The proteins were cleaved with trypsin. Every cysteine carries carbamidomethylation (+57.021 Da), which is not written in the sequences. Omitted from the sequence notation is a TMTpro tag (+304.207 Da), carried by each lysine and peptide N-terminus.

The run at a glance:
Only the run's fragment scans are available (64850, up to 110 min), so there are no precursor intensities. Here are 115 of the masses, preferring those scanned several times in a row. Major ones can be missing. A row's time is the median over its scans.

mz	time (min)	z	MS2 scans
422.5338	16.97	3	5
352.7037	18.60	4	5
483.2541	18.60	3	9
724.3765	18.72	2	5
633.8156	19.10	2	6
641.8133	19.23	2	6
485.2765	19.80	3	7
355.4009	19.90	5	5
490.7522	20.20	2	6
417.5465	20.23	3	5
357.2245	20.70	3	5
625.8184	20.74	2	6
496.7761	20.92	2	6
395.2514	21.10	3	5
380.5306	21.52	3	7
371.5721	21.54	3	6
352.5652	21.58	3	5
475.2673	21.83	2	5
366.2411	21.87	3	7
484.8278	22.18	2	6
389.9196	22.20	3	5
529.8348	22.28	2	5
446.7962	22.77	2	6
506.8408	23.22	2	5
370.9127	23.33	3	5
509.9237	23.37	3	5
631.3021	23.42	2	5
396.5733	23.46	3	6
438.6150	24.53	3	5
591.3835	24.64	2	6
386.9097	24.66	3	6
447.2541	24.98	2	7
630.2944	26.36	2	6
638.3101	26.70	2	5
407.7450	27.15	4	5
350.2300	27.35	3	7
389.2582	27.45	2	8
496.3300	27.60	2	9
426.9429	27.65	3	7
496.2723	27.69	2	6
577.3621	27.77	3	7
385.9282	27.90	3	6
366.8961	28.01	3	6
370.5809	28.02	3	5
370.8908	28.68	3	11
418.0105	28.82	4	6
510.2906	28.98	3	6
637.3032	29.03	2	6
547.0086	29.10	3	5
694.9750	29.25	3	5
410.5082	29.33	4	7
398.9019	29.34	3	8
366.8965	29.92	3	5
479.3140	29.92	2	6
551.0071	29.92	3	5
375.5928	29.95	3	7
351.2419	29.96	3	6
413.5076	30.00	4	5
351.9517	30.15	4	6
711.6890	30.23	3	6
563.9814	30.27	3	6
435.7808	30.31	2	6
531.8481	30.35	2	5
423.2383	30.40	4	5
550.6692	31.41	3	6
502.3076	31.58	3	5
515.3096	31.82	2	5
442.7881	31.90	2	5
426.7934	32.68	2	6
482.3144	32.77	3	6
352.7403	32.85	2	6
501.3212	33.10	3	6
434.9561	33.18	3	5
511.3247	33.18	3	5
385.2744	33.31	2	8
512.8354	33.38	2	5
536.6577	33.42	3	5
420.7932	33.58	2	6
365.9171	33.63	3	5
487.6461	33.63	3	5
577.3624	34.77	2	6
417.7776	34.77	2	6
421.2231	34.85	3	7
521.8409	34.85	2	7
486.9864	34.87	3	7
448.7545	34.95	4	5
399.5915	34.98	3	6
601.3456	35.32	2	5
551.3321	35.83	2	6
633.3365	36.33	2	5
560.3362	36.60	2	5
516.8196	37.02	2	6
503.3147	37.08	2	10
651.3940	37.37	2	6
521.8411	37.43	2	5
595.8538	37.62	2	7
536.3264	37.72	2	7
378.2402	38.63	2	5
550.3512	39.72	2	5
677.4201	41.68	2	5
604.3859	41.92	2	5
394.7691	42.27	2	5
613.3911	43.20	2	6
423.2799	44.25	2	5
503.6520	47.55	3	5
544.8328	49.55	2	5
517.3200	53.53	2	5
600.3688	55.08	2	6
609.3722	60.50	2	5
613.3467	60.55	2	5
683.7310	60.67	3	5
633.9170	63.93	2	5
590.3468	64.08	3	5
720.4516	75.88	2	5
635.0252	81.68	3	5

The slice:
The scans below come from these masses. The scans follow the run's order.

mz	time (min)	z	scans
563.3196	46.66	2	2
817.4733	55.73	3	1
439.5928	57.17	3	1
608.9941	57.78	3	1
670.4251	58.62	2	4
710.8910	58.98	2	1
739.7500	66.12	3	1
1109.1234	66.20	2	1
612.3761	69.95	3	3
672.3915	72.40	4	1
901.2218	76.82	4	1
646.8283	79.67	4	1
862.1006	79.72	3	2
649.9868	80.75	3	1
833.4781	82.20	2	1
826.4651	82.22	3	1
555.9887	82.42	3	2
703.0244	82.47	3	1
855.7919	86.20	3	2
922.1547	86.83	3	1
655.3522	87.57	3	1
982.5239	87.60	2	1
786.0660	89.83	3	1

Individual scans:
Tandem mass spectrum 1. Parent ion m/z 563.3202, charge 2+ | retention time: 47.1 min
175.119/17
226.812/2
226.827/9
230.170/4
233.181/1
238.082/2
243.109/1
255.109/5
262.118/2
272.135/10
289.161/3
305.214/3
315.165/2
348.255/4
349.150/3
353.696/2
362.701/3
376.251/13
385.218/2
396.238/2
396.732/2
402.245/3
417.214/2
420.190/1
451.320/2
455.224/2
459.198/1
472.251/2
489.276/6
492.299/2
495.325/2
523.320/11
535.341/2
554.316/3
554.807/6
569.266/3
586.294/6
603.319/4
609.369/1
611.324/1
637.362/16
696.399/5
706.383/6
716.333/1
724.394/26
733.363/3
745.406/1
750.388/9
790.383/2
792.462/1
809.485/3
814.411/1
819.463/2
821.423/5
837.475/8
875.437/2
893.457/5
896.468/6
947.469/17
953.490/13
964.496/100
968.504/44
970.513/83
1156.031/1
Suggested sequence: AFNSLNR
P(correct): 99%
Competing matches: none in contention
Peaks accounted for:
  175.119 y1
  272.135 y2-NH3
  289.161 y2
  305.214 whole tag
  315.165 NSL internal
  348.255 a1
  349.150 FNS internal
  376.251 b1
  385.218 y3-NH3
  402.245 y3
  472.251 y4-NH3
  489.276 y4
  495.325 a2
  523.320 b2
  554.316 precursor-H2O 2+
  554.807 precursor-NH3 2+
  586.294 y5-NH3
  603.319 y5
  609.369 a3
  637.362 b3
  696.399 a4
  706.383 b4-H2O
  724.394 b4
  733.363 y6-NH3
  750.388 y6
  809.485 a5
  819.463 b5-H2O
  837.475 b5

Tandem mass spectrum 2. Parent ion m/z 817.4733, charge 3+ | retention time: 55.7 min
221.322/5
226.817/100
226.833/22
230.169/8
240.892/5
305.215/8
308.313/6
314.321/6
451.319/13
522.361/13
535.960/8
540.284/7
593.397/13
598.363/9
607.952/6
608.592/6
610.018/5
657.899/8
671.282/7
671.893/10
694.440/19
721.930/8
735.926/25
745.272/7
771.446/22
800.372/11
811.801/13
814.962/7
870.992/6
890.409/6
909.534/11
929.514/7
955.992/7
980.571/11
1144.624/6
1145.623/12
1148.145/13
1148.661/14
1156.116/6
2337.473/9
Suggested sequence: EKISEFQASQTAAK
P(correct): 99%
Competing matches: none in contention
Peaks accounted for:
  305.215 whole tag
  451.319 y1
  522.361 y2
  593.397 y3
  598.363 b5 2+
  671.893 b6 2+
  694.440 y4
  735.926 b7 2+
  771.446 b8 2+
  811.801 precursor-NH3 3+
  814.962 b9 2+
  909.534 y6
  929.514 b11 2+
  980.571 y7

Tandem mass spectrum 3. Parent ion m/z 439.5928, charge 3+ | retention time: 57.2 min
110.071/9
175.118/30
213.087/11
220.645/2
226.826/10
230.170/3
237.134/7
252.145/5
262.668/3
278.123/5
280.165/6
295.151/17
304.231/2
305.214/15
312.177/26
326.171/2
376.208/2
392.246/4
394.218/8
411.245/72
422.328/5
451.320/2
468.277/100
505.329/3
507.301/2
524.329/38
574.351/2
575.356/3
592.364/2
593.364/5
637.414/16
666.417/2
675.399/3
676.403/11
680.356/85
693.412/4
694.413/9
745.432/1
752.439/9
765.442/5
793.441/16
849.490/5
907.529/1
Suggested sequence: YPDLIVHR
P(correct): 99%
Competing matches: none in contention
Peaks accounted for:
  110.071 imm H
  175.118 y1
  213.087 PD internal
  237.134 VH internal
  262.668 y4 2+
  295.151 y2-NH3
  305.214 whole tag
  312.177 y2
  326.171 PDL internal
  394.218 y3-NH3
  411.245 y3
  468.277 b1
  507.301 y4-NH3
  524.329 y4
  637.414 y5
  680.356 b3
  752.439 y6
  765.442 a4
  793.441 b4
  849.490 y7

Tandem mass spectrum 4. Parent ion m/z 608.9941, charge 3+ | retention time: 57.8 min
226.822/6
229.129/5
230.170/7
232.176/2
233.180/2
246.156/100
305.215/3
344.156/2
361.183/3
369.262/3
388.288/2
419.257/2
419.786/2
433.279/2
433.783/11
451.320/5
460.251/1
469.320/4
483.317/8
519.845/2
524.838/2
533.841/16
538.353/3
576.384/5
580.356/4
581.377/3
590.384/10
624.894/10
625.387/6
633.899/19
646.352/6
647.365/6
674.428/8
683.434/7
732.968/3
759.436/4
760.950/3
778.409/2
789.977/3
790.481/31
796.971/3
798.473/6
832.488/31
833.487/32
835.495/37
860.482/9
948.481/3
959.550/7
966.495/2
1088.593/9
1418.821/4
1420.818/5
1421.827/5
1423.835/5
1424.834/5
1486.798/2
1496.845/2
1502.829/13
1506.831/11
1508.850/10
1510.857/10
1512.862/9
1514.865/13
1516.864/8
Suggested sequence: NIN(deam)MTSYASSK
P(correct): 75%
Competing matches: none in contention
Peaks accounted for:
  305.215 whole tag
  419.257 b1
  451.320 y1
  538.353 y2
  625.387 y3
  647.365 b3
  778.409 b4
  948.481 b6-H2O
  966.495 b6

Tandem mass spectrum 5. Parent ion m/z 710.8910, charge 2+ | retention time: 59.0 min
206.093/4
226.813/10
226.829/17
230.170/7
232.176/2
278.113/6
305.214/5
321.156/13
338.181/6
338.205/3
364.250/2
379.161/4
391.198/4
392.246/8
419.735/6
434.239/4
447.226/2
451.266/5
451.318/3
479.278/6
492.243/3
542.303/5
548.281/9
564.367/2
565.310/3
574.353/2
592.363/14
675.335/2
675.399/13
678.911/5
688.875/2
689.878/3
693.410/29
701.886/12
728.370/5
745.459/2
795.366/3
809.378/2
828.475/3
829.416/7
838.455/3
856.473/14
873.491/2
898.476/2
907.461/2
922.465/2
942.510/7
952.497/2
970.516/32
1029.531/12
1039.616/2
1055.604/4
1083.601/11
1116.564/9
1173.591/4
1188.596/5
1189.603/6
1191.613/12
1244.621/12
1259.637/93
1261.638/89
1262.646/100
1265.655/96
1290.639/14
Suggested sequence: SSLTYNLYR
P(correct): 99%
Competing matches: none in contention
Peaks accounted for:
  305.214 whole tag
  321.156 y2-NH3
  338.181 y2
  364.250 a1
  379.161 TYN internal
  391.198 YNL internal
  392.246 b1
  434.239 y3-NH3
  451.266 y3
  479.278 b2
  492.243 LTYN internal
  548.281 y4-NH3
  564.367 a3
  565.310 y4
  574.353 b3-H2O
  592.363 b3
  675.399 b4-H2O
  693.410 b4
  701.886 precursor-H2O 2+
  728.370 y5
  828.475 a5
  829.416 y6
  838.455 b5-H2O
  856.473 b5
  942.510 y7
  952.497 b6-H2O
  970.516 b6
  1029.531 y8
  1055.604 a7
  1083.601 b7

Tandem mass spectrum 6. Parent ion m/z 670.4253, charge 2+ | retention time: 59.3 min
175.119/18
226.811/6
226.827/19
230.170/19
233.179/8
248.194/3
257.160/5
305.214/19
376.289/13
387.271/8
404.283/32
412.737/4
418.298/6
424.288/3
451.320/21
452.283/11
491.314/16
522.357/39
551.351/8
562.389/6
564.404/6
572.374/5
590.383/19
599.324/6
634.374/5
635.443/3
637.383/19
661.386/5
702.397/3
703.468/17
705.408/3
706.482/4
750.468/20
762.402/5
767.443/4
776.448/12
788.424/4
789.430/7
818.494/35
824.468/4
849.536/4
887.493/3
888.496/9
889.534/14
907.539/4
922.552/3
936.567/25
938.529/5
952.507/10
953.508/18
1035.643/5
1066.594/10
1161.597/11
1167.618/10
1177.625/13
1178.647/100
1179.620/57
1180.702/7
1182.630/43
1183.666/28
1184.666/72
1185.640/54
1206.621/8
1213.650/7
Suggested sequence: VSVIDAK
P(correct): 99%
Competing matches: none in contention
Peaks accounted for:
  305.214 whole tag
  376.289 a1
  404.283 b1
  451.320 y1
  491.314 b2
  522.357 y2
  562.389 a3
  572.374 b3-H2O
  590.383 b3
  637.383 y3
  703.468 b4
  750.468 y4
  818.494 b5
  849.536 y5
  889.534 b6
  936.567 y6
Likely also present: FVSQGELVR (2+), giving y1 175.119, y3 387.271, b2 551.351, y7 788.424, y8 887.493, b6 952.507

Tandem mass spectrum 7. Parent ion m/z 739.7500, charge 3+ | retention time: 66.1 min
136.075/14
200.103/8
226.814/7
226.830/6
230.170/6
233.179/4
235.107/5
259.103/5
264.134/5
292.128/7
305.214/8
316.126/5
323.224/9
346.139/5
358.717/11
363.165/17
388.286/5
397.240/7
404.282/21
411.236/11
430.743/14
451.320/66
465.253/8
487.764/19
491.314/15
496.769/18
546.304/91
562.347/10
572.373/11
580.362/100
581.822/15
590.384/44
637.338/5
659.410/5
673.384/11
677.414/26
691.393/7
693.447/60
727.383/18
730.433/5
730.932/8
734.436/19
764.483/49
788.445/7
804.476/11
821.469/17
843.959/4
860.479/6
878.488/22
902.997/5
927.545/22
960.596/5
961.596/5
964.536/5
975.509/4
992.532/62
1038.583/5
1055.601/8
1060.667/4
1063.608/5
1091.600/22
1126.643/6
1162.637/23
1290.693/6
Suggested sequence: VSVSGSGNVAQYAIEK
P(correct): 99%
Competing matches: none in contention
Peaks accounted for:
  136.075 imm Y
  200.103 AQ internal
  235.107 YA internal
  259.103 SGN internal
  264.134 QY-CO internal
  292.128 QY internal
  305.214 whole tag
  316.126 GSGN internal
  363.165 AQY internal
  404.282 b1
  451.320 y1
  491.314 b2
  562.347 y2-H2O
  572.373 b3-H2O
  580.362 y2
  590.384 b3
  659.410 b4-H2O
  677.414 b4
  693.447 y3
  734.436 b5
  764.483 y4
  821.469 b6
  860.479 b7-H2O
  878.488 b7
  927.545 y5
  964.536 a8
  975.509 b8-NH3
  992.532 b8
  1038.583 y6-NH3
  1055.601 y6
  1063.608 a9
  1091.600 b9
  1126.643 y7
  1162.637 b10
  1290.693 b11

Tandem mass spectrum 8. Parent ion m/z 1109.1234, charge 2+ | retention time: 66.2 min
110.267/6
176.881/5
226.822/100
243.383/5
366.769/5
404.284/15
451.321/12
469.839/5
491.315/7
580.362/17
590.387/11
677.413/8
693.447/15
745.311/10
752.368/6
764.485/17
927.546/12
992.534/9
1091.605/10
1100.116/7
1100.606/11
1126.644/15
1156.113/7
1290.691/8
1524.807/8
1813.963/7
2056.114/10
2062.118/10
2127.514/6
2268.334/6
The same neutral mass as scan 7, at another charge and at about the same time. Recurring here: that scan's b9, b11, y1, y2, y3, y4, y5 and y7.
Suggested sequence: VSVSGSGNVAQYAIEK
P(correct): 99%
Competing matches: none in contention
Peaks accounted for:
  404.284 b1
  451.321 y1
  491.315 b2
  580.362 y2
  590.387 b3
  677.413 b4
  693.447 y3
  764.485 y4
  927.546 y5
  992.534 b8
  1091.605 b9
  1100.116 precursor-H2O 2+
  1100.606 precursor-NH3 2+
  1126.644 y7
  1290.691 b11
  1524.807 b13
  1813.963 y15

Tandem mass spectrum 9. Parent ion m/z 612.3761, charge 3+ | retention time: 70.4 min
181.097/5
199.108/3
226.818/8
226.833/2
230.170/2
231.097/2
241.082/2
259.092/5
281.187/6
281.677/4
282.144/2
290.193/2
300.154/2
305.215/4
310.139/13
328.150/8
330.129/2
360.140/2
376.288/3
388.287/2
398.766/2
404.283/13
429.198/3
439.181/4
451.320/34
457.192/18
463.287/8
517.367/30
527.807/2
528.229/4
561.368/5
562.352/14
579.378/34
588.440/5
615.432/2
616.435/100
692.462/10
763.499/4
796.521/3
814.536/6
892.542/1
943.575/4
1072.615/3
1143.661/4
Suggested sequence: VLVPTQ(deam)EAIQK
P(correct): 99%
Competing matches: none in contention
Peaks accounted for:
  181.097 PT-H2O internal
  199.108 PT internal
  231.097 TQ(deam) internal
  241.082 Q(deam)E-H2O internal
  259.092 Q(deam)E internal
  281.677 y2-NH3 2+
  290.193 y2 2+
  305.215 whole tag
  310.139 PTQ(deam)-H2O internal
  328.150 PTQ(deam) internal
  330.129 Q(deam)EA internal
  360.140 TQ(deam)E internal
  376.288 a1
  404.283 b1
  451.320 y1
  457.192 PTQ(deam)E internal
  517.367 b2
  528.229 PTQ(deam)EA internal
  561.368 y2-H2O
  562.352 y2-NH3
  579.378 y2
  588.440 a3
  616.435 b3
  692.462 y3
  763.499 y4
  796.521 b5-H2O
  814.536 b5
  892.542 y5
  943.575 b6
  1072.615 b7
  1143.661 b8

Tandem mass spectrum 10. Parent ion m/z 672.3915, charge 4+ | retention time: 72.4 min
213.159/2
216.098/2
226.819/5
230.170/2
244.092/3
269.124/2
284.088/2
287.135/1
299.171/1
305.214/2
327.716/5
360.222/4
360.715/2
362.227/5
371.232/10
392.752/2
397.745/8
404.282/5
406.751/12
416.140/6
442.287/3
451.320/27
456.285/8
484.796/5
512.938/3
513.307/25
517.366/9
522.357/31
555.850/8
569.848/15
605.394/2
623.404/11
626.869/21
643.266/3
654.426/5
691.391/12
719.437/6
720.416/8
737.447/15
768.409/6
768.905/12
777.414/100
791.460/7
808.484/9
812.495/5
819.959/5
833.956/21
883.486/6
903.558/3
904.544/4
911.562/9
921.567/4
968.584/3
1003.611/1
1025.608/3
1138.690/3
Suggested sequence: VIHSAVGGINEGDIVLANTAK
P(correct): 99%
Competing matches: none in contention
Peaks accounted for:
  213.159 IV internal
  216.098 NT internal
  244.092 NE internal
  269.124 ANT-H2O internal
  287.135 ANT internal
  299.171 LAN internal
  305.214 whole tag
  327.716 b3 2+
  360.222 y4-H2O 2+
  360.715 y4-NH3 2+
  362.227 b4-H2O 2+
  371.232 b4 2+
  397.745 b5-H2O 2+
  404.282 b1
  406.751 b5 2+
  416.140 NEGD internal
  451.320 y1
  456.285 b6 2+
  484.796 b7 2+
  513.307 b8 2+
  517.366 b2
  522.357 y2
  569.848 b9 2+
  605.394 y3-H2O
  623.404 y3
  626.869 b10 2+
  654.426 b3
  691.391 b11 2+
  719.437 y4-H2O
  720.416 y4-NH3
  737.447 y4
  768.409 b13-H2O 2+
  768.905 b13-NH3 2+
  777.414 b13 2+
  791.460 y5-NH3
  808.484 y5
  812.495 b5
  833.956 b14 2+
  883.486 b15 2+
  903.558 y6-H2O
  904.544 y6-NH3
  911.562 b6
  921.567 y6
  968.584 b7
  1003.611 y7-NH3
  1025.608 b8
  1138.690 b9

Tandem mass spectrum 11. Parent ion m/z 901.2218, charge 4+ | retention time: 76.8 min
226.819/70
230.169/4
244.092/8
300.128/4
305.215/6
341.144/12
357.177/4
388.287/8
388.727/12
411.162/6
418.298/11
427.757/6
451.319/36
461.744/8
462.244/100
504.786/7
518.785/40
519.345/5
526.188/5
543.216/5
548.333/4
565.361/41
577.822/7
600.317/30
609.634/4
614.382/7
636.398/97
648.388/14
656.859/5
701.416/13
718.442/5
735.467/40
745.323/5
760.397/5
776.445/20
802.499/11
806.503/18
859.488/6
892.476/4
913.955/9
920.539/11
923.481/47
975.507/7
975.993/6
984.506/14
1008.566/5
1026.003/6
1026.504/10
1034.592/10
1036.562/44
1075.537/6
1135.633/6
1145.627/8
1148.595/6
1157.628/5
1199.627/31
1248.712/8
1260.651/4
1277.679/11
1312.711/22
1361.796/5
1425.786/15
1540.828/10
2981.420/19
Suggested sequence: HGIIEIGENNHFCPGAVIGGAPQDLSYK
P(correct): 90%
Competing matches: none in contention
Peaks accounted for:
  305.215 whole tag
  427.757 b5 2+
  451.319 y1
  577.822 y7 2+
  614.382 y2
  701.416 y3
  776.445 y12 2+
  1026.003 b16 2+
  1026.504 b16 2+ M+1
  1075.537 b17 2+
  1135.633 b8-H2O
Likely also present: LTEQM(ox)IYLLDQNNAVANK (3+), giving b2 519.345, y2 565.361, y3 636.398, b3 648.388, y4 735.467, y5 806.503, b5 923.481, y7 1034.592, b6 1036.562, b7 1199.627, y9 1277.679, b8 1312.711, b10 1540.828

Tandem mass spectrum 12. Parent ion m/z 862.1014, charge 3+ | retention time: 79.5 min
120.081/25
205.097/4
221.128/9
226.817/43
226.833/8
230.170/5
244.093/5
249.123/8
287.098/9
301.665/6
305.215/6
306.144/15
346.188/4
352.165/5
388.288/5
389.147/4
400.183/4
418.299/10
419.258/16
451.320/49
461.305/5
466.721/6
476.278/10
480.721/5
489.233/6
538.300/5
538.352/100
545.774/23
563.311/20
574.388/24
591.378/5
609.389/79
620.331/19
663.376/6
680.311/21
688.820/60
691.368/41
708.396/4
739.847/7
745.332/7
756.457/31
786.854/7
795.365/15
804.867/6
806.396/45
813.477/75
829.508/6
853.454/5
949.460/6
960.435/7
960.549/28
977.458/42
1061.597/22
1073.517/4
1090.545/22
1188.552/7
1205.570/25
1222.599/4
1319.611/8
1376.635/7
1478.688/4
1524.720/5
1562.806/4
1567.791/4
Suggested sequence: NGSGADGNLDNGFTFGFASK
P(correct): 99%
Competing matches: none in contention
Peaks accounted for:
  120.081 imm F
  205.097 GF internal
  221.128 FT-CO internal
  244.093 GAD internal
  249.123 FT internal
  287.098 DGN internal
  305.215 whole tag
  306.144 GFT internal
  352.165 FGF internal
  400.183 DGNL internal
  419.258 b1
  451.320 y1
  476.278 b2
  538.352 y2
  563.311 b3
  591.378 y3-H2O
  609.389 y3
  620.331 b4
  663.376 a5
  691.368 b5
  756.457 y4
  806.396 b6
  813.477 y5
  949.460 a8
  960.435 b8-NH3
  960.549 y6
  977.458 b8
  1061.597 y7
  1073.517 b9-NH3
  1090.545 b9
  1188.552 b10-NH3
  1205.570 b10
  1319.611 b11
  1376.635 b12

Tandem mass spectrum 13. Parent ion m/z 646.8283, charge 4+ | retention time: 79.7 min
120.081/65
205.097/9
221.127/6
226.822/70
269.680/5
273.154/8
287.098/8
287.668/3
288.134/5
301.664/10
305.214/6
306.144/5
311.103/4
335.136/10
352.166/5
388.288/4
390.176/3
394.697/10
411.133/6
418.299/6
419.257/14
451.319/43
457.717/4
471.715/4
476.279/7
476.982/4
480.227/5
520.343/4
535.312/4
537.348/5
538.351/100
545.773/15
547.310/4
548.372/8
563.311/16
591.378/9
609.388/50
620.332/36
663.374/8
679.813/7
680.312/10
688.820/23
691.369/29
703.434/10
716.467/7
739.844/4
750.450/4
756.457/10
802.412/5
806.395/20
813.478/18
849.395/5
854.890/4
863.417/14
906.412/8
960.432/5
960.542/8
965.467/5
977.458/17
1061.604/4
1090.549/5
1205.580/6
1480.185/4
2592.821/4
The same neutral mass as scan 12, in a different charge state and at about the same time. Recurring here: scan 12's b9, b10, y1, y2, y3, y4, y5 and y6.
Suggested sequence: NGSGADGNLDNGFTFGFASK
P(correct): 99%
Competing matches: none in contention
Peaks accounted for:
  120.081 imm F
  205.097 GF internal
  269.680 y2 2+
  287.098 DGN internal
  288.134 GFT-H2O internal
  305.214 whole tag
  306.144 GFT internal
  352.166 FGF internal
  419.257 b1
  451.319 y1
  476.279 b2
  520.343 y2-H2O
  535.312 a3
  538.351 y2
  563.311 b3
  591.378 y3-H2O
  609.388 y3
  620.332 b4
  663.374 a5
  691.369 b5
  756.457 y4
  806.395 b6
  813.478 y5
  863.417 b7
  960.432 b8-NH3
  960.542 y6
  977.458 b8
  1090.549 b9
  1205.580 b10

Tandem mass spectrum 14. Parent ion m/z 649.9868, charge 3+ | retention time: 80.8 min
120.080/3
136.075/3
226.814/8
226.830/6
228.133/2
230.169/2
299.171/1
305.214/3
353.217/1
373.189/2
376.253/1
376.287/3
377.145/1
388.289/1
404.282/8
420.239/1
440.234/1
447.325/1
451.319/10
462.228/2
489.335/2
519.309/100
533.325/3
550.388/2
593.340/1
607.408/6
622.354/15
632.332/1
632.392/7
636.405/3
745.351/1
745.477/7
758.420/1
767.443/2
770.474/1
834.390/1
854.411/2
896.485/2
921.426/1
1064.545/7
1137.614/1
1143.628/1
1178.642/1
Suggested sequence: ALFMEMSSN(deam)GIAESR
P(correct): 85%
Competing matches: none in contention
Peaks accounted for:
  120.080 imm F
  305.214 whole tag
  373.189 y3-H2O
  376.253 b1
  462.228 y4
  489.335 b2
  632.332 y6
  636.405 b3
  767.443 b4
  834.390 y8
  896.485 b5
  921.426 y9

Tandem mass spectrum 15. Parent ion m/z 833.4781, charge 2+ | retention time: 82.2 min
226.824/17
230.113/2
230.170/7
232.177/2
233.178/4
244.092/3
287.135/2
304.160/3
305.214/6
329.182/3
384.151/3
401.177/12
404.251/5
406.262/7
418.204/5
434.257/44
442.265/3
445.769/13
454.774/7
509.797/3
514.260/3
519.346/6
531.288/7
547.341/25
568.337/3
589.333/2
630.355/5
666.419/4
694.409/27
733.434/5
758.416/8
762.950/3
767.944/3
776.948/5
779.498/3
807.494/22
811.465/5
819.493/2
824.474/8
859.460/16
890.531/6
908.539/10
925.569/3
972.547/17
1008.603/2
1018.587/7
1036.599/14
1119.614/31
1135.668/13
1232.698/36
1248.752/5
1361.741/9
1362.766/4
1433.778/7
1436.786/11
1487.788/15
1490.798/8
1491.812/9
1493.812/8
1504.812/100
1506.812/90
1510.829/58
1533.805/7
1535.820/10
Suggested sequence: EIFLTQVINER
P(correct): 99%
Competing matches: none in contention
Peaks accounted for:
  230.113 TQ internal
  244.092 NE internal
  287.135 y2-NH3
  304.160 y2
  305.214 whole tag
  329.182 TQV internal
  401.177 y3-NH3
  406.262 a1
  418.204 y3
  434.257 b1
  442.265 LTQV internal
  514.260 y4-NH3
  519.346 a2
  531.288 y4
  547.341 b2
  630.355 y5
  666.419 a3
  694.409 b3
  758.416 y6
  779.498 a4
  807.494 b4
  824.474 precursor-H2O 2+
  859.460 y7
  890.531 b5-H2O
  908.539 b5
  972.547 y8
  1008.603 a6
  1018.587 b6-H2O
  1036.599 b6
  1119.614 y9
  1135.668 b7
  1232.698 y10
  1248.752 b8

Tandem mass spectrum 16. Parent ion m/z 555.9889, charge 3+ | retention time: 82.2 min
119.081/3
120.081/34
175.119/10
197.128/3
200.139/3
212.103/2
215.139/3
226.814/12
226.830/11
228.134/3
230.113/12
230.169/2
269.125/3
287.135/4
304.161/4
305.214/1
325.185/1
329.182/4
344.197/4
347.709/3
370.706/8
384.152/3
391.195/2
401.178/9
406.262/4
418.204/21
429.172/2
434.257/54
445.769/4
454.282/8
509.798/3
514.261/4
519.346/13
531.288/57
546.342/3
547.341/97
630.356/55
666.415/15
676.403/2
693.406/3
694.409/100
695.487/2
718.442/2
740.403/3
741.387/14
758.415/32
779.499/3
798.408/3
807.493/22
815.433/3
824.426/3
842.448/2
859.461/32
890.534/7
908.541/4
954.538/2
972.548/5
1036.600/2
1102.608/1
The same neutral mass as scan 15, in a different charge state and at about the same time. Recurring here: that scan's b6, y2, y3, y4, y5, y6, y7 and y8.
Suggested sequence: EIFLTQVINER
P(correct): 99%
Competing matches: none in contention
Peaks accounted for:
  120.081 imm F
  175.119 y1
  197.128 LT-H2O internal
  200.139 QV-CO internal
  212.103 TQ-H2O internal
  215.139 LT internal
  228.134 QV internal
  230.113 TQ internal
  287.135 y2-NH3
  304.161 y2
  305.214 whole tag
  329.182 TQV internal
  370.706 y6-H2O 2+
  401.178 y3-NH3
  406.262 a1
  418.204 y3
  434.257 b1
  514.261 y4-NH3
  519.346 a2
  531.288 y4
  547.341 b2
  630.356 y5
  666.415 a3
  676.403 b3-H2O
  694.409 b3
  740.403 y6-H2O
  741.387 y6-NH3
  758.415 y6
  779.499 a4
  807.493 b4
  859.461 y7
  890.534 b5-H2O
  908.541 b5
  954.538 y8-H2O
  972.548 y8
  1036.600 b6

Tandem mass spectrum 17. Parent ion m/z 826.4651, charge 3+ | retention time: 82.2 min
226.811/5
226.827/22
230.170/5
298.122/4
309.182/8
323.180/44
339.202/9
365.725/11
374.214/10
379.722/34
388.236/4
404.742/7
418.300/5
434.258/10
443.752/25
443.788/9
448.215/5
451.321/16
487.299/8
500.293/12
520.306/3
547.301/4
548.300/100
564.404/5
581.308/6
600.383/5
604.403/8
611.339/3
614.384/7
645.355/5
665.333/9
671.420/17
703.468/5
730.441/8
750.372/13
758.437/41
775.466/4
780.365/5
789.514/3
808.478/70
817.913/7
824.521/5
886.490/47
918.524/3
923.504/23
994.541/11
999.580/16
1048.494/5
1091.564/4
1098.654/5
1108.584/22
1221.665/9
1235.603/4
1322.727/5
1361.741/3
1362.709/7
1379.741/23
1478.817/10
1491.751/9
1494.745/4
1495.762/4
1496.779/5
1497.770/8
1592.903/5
Suggested sequence: ENPLQIVGTINAN(deam)HALLAQR
P(correct): 99%
Competing matches: none in contention
Peaks accounted for:
  339.202 PLQ internal
  374.214 y3
  404.742 y7 2+
  434.258 b1
  487.299 y4
  520.306 a2
  548.300 b2
  600.383 y5
  611.339 y11 2+
  645.355 b3
  671.420 y6
  730.441 a4
  758.437 b4
  808.478 y7
  886.490 b5
  923.504 y8
  994.541 y9
  999.580 b6
  1091.564 y10-NH3
  1098.654 b7
  1108.584 y10
  1221.665 y11
  1322.727 y12
  1361.741 y13-H2O
  1362.709 y13-NH3
  1379.741 y13
  1478.817 y14

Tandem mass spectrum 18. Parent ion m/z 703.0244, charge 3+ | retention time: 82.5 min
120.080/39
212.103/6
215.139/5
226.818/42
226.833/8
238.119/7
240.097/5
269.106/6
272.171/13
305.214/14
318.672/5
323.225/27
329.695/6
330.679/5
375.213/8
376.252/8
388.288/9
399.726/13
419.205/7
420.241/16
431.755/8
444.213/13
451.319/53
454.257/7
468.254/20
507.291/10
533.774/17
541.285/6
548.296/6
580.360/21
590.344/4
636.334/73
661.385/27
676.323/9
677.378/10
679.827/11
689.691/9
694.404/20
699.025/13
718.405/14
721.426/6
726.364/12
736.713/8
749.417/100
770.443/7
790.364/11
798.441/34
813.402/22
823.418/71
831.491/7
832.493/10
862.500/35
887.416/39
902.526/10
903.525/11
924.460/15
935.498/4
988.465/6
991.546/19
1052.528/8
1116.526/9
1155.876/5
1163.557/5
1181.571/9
Suggested sequence: AMELLEQTPNAWM(ox)PR
P(correct): 99%
Competing matches: none in contention
Peaks accounted for:
  272.171 y2
  305.214 whole tag
  376.252 b1
  419.205 y3
  444.213 y7 2+
  507.291 b2
  541.285 y4-CH4SO
  636.334 b3
  676.323 y5
  679.827 y11 2+
  721.426 a4
  726.364 y6-CH4SO
  749.417 b4
  790.364 y6
  823.418 y7-CH4SO
  862.500 b5
  887.416 y7
  988.465 y8
  991.546 b6
  1052.528 y9-CH4SO
  1116.526 y9
  1181.571 y10-CH4SO

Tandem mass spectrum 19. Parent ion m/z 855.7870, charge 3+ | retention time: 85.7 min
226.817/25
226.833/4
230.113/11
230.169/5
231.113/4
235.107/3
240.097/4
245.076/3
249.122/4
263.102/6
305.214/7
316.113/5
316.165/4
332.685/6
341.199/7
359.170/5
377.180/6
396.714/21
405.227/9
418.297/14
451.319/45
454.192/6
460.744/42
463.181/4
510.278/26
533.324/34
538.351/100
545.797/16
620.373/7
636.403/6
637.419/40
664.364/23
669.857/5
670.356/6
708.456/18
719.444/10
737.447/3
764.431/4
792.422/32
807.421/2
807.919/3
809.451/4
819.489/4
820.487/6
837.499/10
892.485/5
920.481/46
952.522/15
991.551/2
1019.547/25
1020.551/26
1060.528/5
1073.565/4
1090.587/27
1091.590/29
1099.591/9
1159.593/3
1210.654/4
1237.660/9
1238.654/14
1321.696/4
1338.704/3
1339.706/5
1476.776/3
Suggested sequence: IDMQQVAFTQFDEAVSK
P(correct): 99%
Competing matches: none in contention
Peaks accounted for:
  230.113 TQ internal
  231.113 FT-H2O internal
  235.107 FD-CO internal
  245.076 DE internal
  249.122 FT internal
  263.102 FD internal
  305.214 whole tag
  316.113 DEA internal
  359.170 FTQ-H2O internal
  377.180 FTQ internal
  418.297 b1
  451.319 y1
  463.181 FDEA internal
  533.324 b2
  538.351 y2
  637.419 y3
  664.364 b3
  708.456 y4
  764.431 a4
  792.422 b4
  819.489 y5-H2O
  837.499 y5
  892.485 a5
  920.481 b5
  952.522 y6
  991.551 a6
  1019.547 b6
  1020.551 b6 M+1
  1073.565 b7-NH3
  1090.587 b7
  1091.590 b7 M+1
  1099.591 y7
  1237.660 b8
  1338.704 b9

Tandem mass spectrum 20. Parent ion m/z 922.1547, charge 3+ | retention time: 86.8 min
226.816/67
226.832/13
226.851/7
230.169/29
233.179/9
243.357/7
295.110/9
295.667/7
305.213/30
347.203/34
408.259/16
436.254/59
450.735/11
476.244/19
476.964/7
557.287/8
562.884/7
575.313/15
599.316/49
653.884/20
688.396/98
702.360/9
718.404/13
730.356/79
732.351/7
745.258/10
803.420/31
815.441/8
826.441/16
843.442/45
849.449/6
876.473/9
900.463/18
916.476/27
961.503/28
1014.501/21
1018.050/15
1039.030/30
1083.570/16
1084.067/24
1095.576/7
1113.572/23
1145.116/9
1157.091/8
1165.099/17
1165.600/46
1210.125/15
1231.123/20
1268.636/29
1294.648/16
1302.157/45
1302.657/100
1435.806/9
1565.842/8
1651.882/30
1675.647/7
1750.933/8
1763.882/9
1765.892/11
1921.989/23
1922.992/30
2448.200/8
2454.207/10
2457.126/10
Suggested sequence: MYMIGNVSEEAKDLVETAR
P(correct): 99%
Competing matches: none in contention
Peaks accounted for:
  295.110 YM internal
  305.213 whole tag
  347.203 y3
  408.259 a1
  436.254 b1
  476.244 y4
  575.313 y5
  599.316 b2
  653.884 y9 2+
  688.396 y6
  702.360 a3
  718.404 y10 2+
  730.356 b3
  803.420 y7
  815.441 a4
  826.441 y12 2+
  843.442 b4
  900.463 b5
  916.476 precursor-NH3 3+
  961.503 y15 2+
  1014.501 b6
  1018.050 y16 2+
  1039.030 b13 2+
  1083.570 y17 2+
  1084.067 y17 2+ M+1
  1095.576 b14 2+
  1113.572 b7
  1145.116 b15 2+
  1165.099 y18 2+
  1165.600 y18 2+ M+1
  1435.806 y10
  1651.882 y12
  1750.933 y13
  1921.989 y15
  1922.992 y15 M+1

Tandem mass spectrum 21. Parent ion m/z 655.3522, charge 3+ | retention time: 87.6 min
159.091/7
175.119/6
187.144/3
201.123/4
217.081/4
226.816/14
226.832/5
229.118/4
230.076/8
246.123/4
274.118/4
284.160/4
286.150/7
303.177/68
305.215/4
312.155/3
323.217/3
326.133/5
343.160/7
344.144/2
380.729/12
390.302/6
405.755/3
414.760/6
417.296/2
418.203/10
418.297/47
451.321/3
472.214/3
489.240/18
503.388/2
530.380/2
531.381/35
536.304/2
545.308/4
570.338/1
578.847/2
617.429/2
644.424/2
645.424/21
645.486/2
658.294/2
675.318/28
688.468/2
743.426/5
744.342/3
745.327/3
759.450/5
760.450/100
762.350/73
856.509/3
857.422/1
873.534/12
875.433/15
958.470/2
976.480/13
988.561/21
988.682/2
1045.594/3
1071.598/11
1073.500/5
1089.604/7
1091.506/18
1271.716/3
Suggested sequence: LLNDLDTLSWADQR
P(correct): 99%
Competing matches: none in contention
Peaks accounted for:
  159.091 imm W
  175.119 y1
  201.123 LS internal
  217.081 DT internal
  229.118 DL internal
  230.076 ND internal
  246.123 SW-CO internal
  274.118 SW internal
  286.150 y2-NH3
  303.177 y2
  305.215 whole tag
  343.160 LND internal
  344.144 DLD internal
  390.302 a1
  418.203 y3
  418.297 b1
  472.214 y4-NH3
  489.240 y4
  503.388 a2
  531.381 b2
  617.429 a3
  645.424 b3
  658.294 y5-NH3
  675.318 y5
  743.426 b4-NH3
  744.342 y6-H2O
  745.327 y6-NH3
  760.450 b4
  762.350 y6
  856.509 b5-NH3
  857.422 y7-H2O
  873.534 b5
  875.433 y7
  958.470 y8-H2O
  976.480 y8
  988.561 b6
  1071.598 b7-H2O
  1073.500 y9-H2O
  1089.604 b7
  1091.506 y9
  1271.716 b9-H2O

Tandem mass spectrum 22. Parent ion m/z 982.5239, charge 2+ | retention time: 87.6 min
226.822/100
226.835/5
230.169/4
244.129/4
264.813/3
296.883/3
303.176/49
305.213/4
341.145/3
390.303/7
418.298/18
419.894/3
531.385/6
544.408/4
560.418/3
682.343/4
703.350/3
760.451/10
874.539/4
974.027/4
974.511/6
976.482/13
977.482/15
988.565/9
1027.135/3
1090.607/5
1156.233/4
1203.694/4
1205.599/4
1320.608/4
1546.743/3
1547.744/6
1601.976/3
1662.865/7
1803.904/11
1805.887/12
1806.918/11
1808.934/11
The same neutral mass as scan 21, at another charge and at about the same time. Shared peaks include scan 21's b1, b2, b4, b6, y2 and y8.
Suggested sequence: LLNDLDTLSWADQR
P(correct): 90%
Competing matches: none in contention
Peaks accounted for:
  303.176 y2
  305.213 whole tag
  390.303 a1
  418.298 b1
  531.385 b2
  760.451 b4
  976.482 y8
  977.482 y8 M+1
  988.565 b6
  1546.743 y13
  1547.744 y13 M+1

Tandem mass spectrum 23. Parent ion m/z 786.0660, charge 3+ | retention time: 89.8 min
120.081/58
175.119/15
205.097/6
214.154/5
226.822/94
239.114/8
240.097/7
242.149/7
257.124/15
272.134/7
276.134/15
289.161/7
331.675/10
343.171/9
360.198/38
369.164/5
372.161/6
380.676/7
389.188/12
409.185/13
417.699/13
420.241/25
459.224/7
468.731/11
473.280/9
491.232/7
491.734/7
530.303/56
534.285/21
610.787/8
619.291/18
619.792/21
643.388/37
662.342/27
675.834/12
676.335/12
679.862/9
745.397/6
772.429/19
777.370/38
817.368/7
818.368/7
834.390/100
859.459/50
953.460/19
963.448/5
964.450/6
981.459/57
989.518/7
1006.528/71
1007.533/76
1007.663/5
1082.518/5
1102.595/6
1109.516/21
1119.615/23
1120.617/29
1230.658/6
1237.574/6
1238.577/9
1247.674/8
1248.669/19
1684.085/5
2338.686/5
Suggested sequence: DNQDGFQQLFSELGIANR
P(correct): 99%
Competing matches: none in contention
Peaks accounted for:
  120.081 imm F
  175.119 y1
  205.097 GF internal
  214.154 QL-CO internal
  242.149 QL internal
  257.124 QQ internal
  272.134 y2-NH3
  276.134 FQ internal
  289.161 y2
  343.171 y3-NH3
  360.198 y3
  420.241 b1
  473.280 y4
  530.303 y5
  534.285 b2
  643.388 y6
  662.342 b3
  679.862 y12-NH3 2+
  772.429 y7
  777.370 b4
  817.368 b5-NH3
  834.390 b5
  859.459 y8
  953.460 a6
  963.448 b6-H2O
  964.450 b6-H2O M+1
  981.459 b6
  1006.528 y9
  1007.533 y9 M+1
  1102.595 y10-NH3
  1109.516 b7
  1119.615 y10
  1120.617 y10 M+1
  1237.574 b8
  1238.577 b8 M+1
  1247.674 y11

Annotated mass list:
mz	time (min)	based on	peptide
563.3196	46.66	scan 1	AFNSLNR
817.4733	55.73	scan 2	EKISEFQASQTAAK
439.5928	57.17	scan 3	YPDLIVHR
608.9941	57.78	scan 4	NIN(deam)MTSYASSK (uncertain)
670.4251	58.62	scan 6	VSVIDAK
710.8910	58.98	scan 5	SSLTYNLYR
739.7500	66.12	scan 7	VSVSGSGNVAQYAIEK
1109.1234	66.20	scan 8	VSVSGSGNVAQYAIEK
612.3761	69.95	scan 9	VLVPTQ(deam)EAIQK
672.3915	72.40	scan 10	VIHSAVGGINEGDIVLANTAK
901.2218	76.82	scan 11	HGIIEIGENNHFCPGAVIGGAPQDLSYK
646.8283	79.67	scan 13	NGSGADGNLDNGFTFGFASK
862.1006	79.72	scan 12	NGSGADGNLDNGFTFGFASK
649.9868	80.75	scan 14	ALFMEMSSN(deam)GIAESR
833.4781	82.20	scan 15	EIFLTQVINER
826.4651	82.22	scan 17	ENPLQIVGTINAN(deam)HALLAQR
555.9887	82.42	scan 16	EIFLTQVINER
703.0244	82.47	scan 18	AMELLEQTPNAWM(ox)PR
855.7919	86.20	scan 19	IDMQQVAFTQFDEAVSK
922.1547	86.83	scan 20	MYMIGNVSEEAKDLVETAR
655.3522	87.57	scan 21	LLNDLDTLSWADQR
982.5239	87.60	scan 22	LLNDLDTLSWADQR
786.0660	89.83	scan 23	DNQDGFQQLFSELGIANR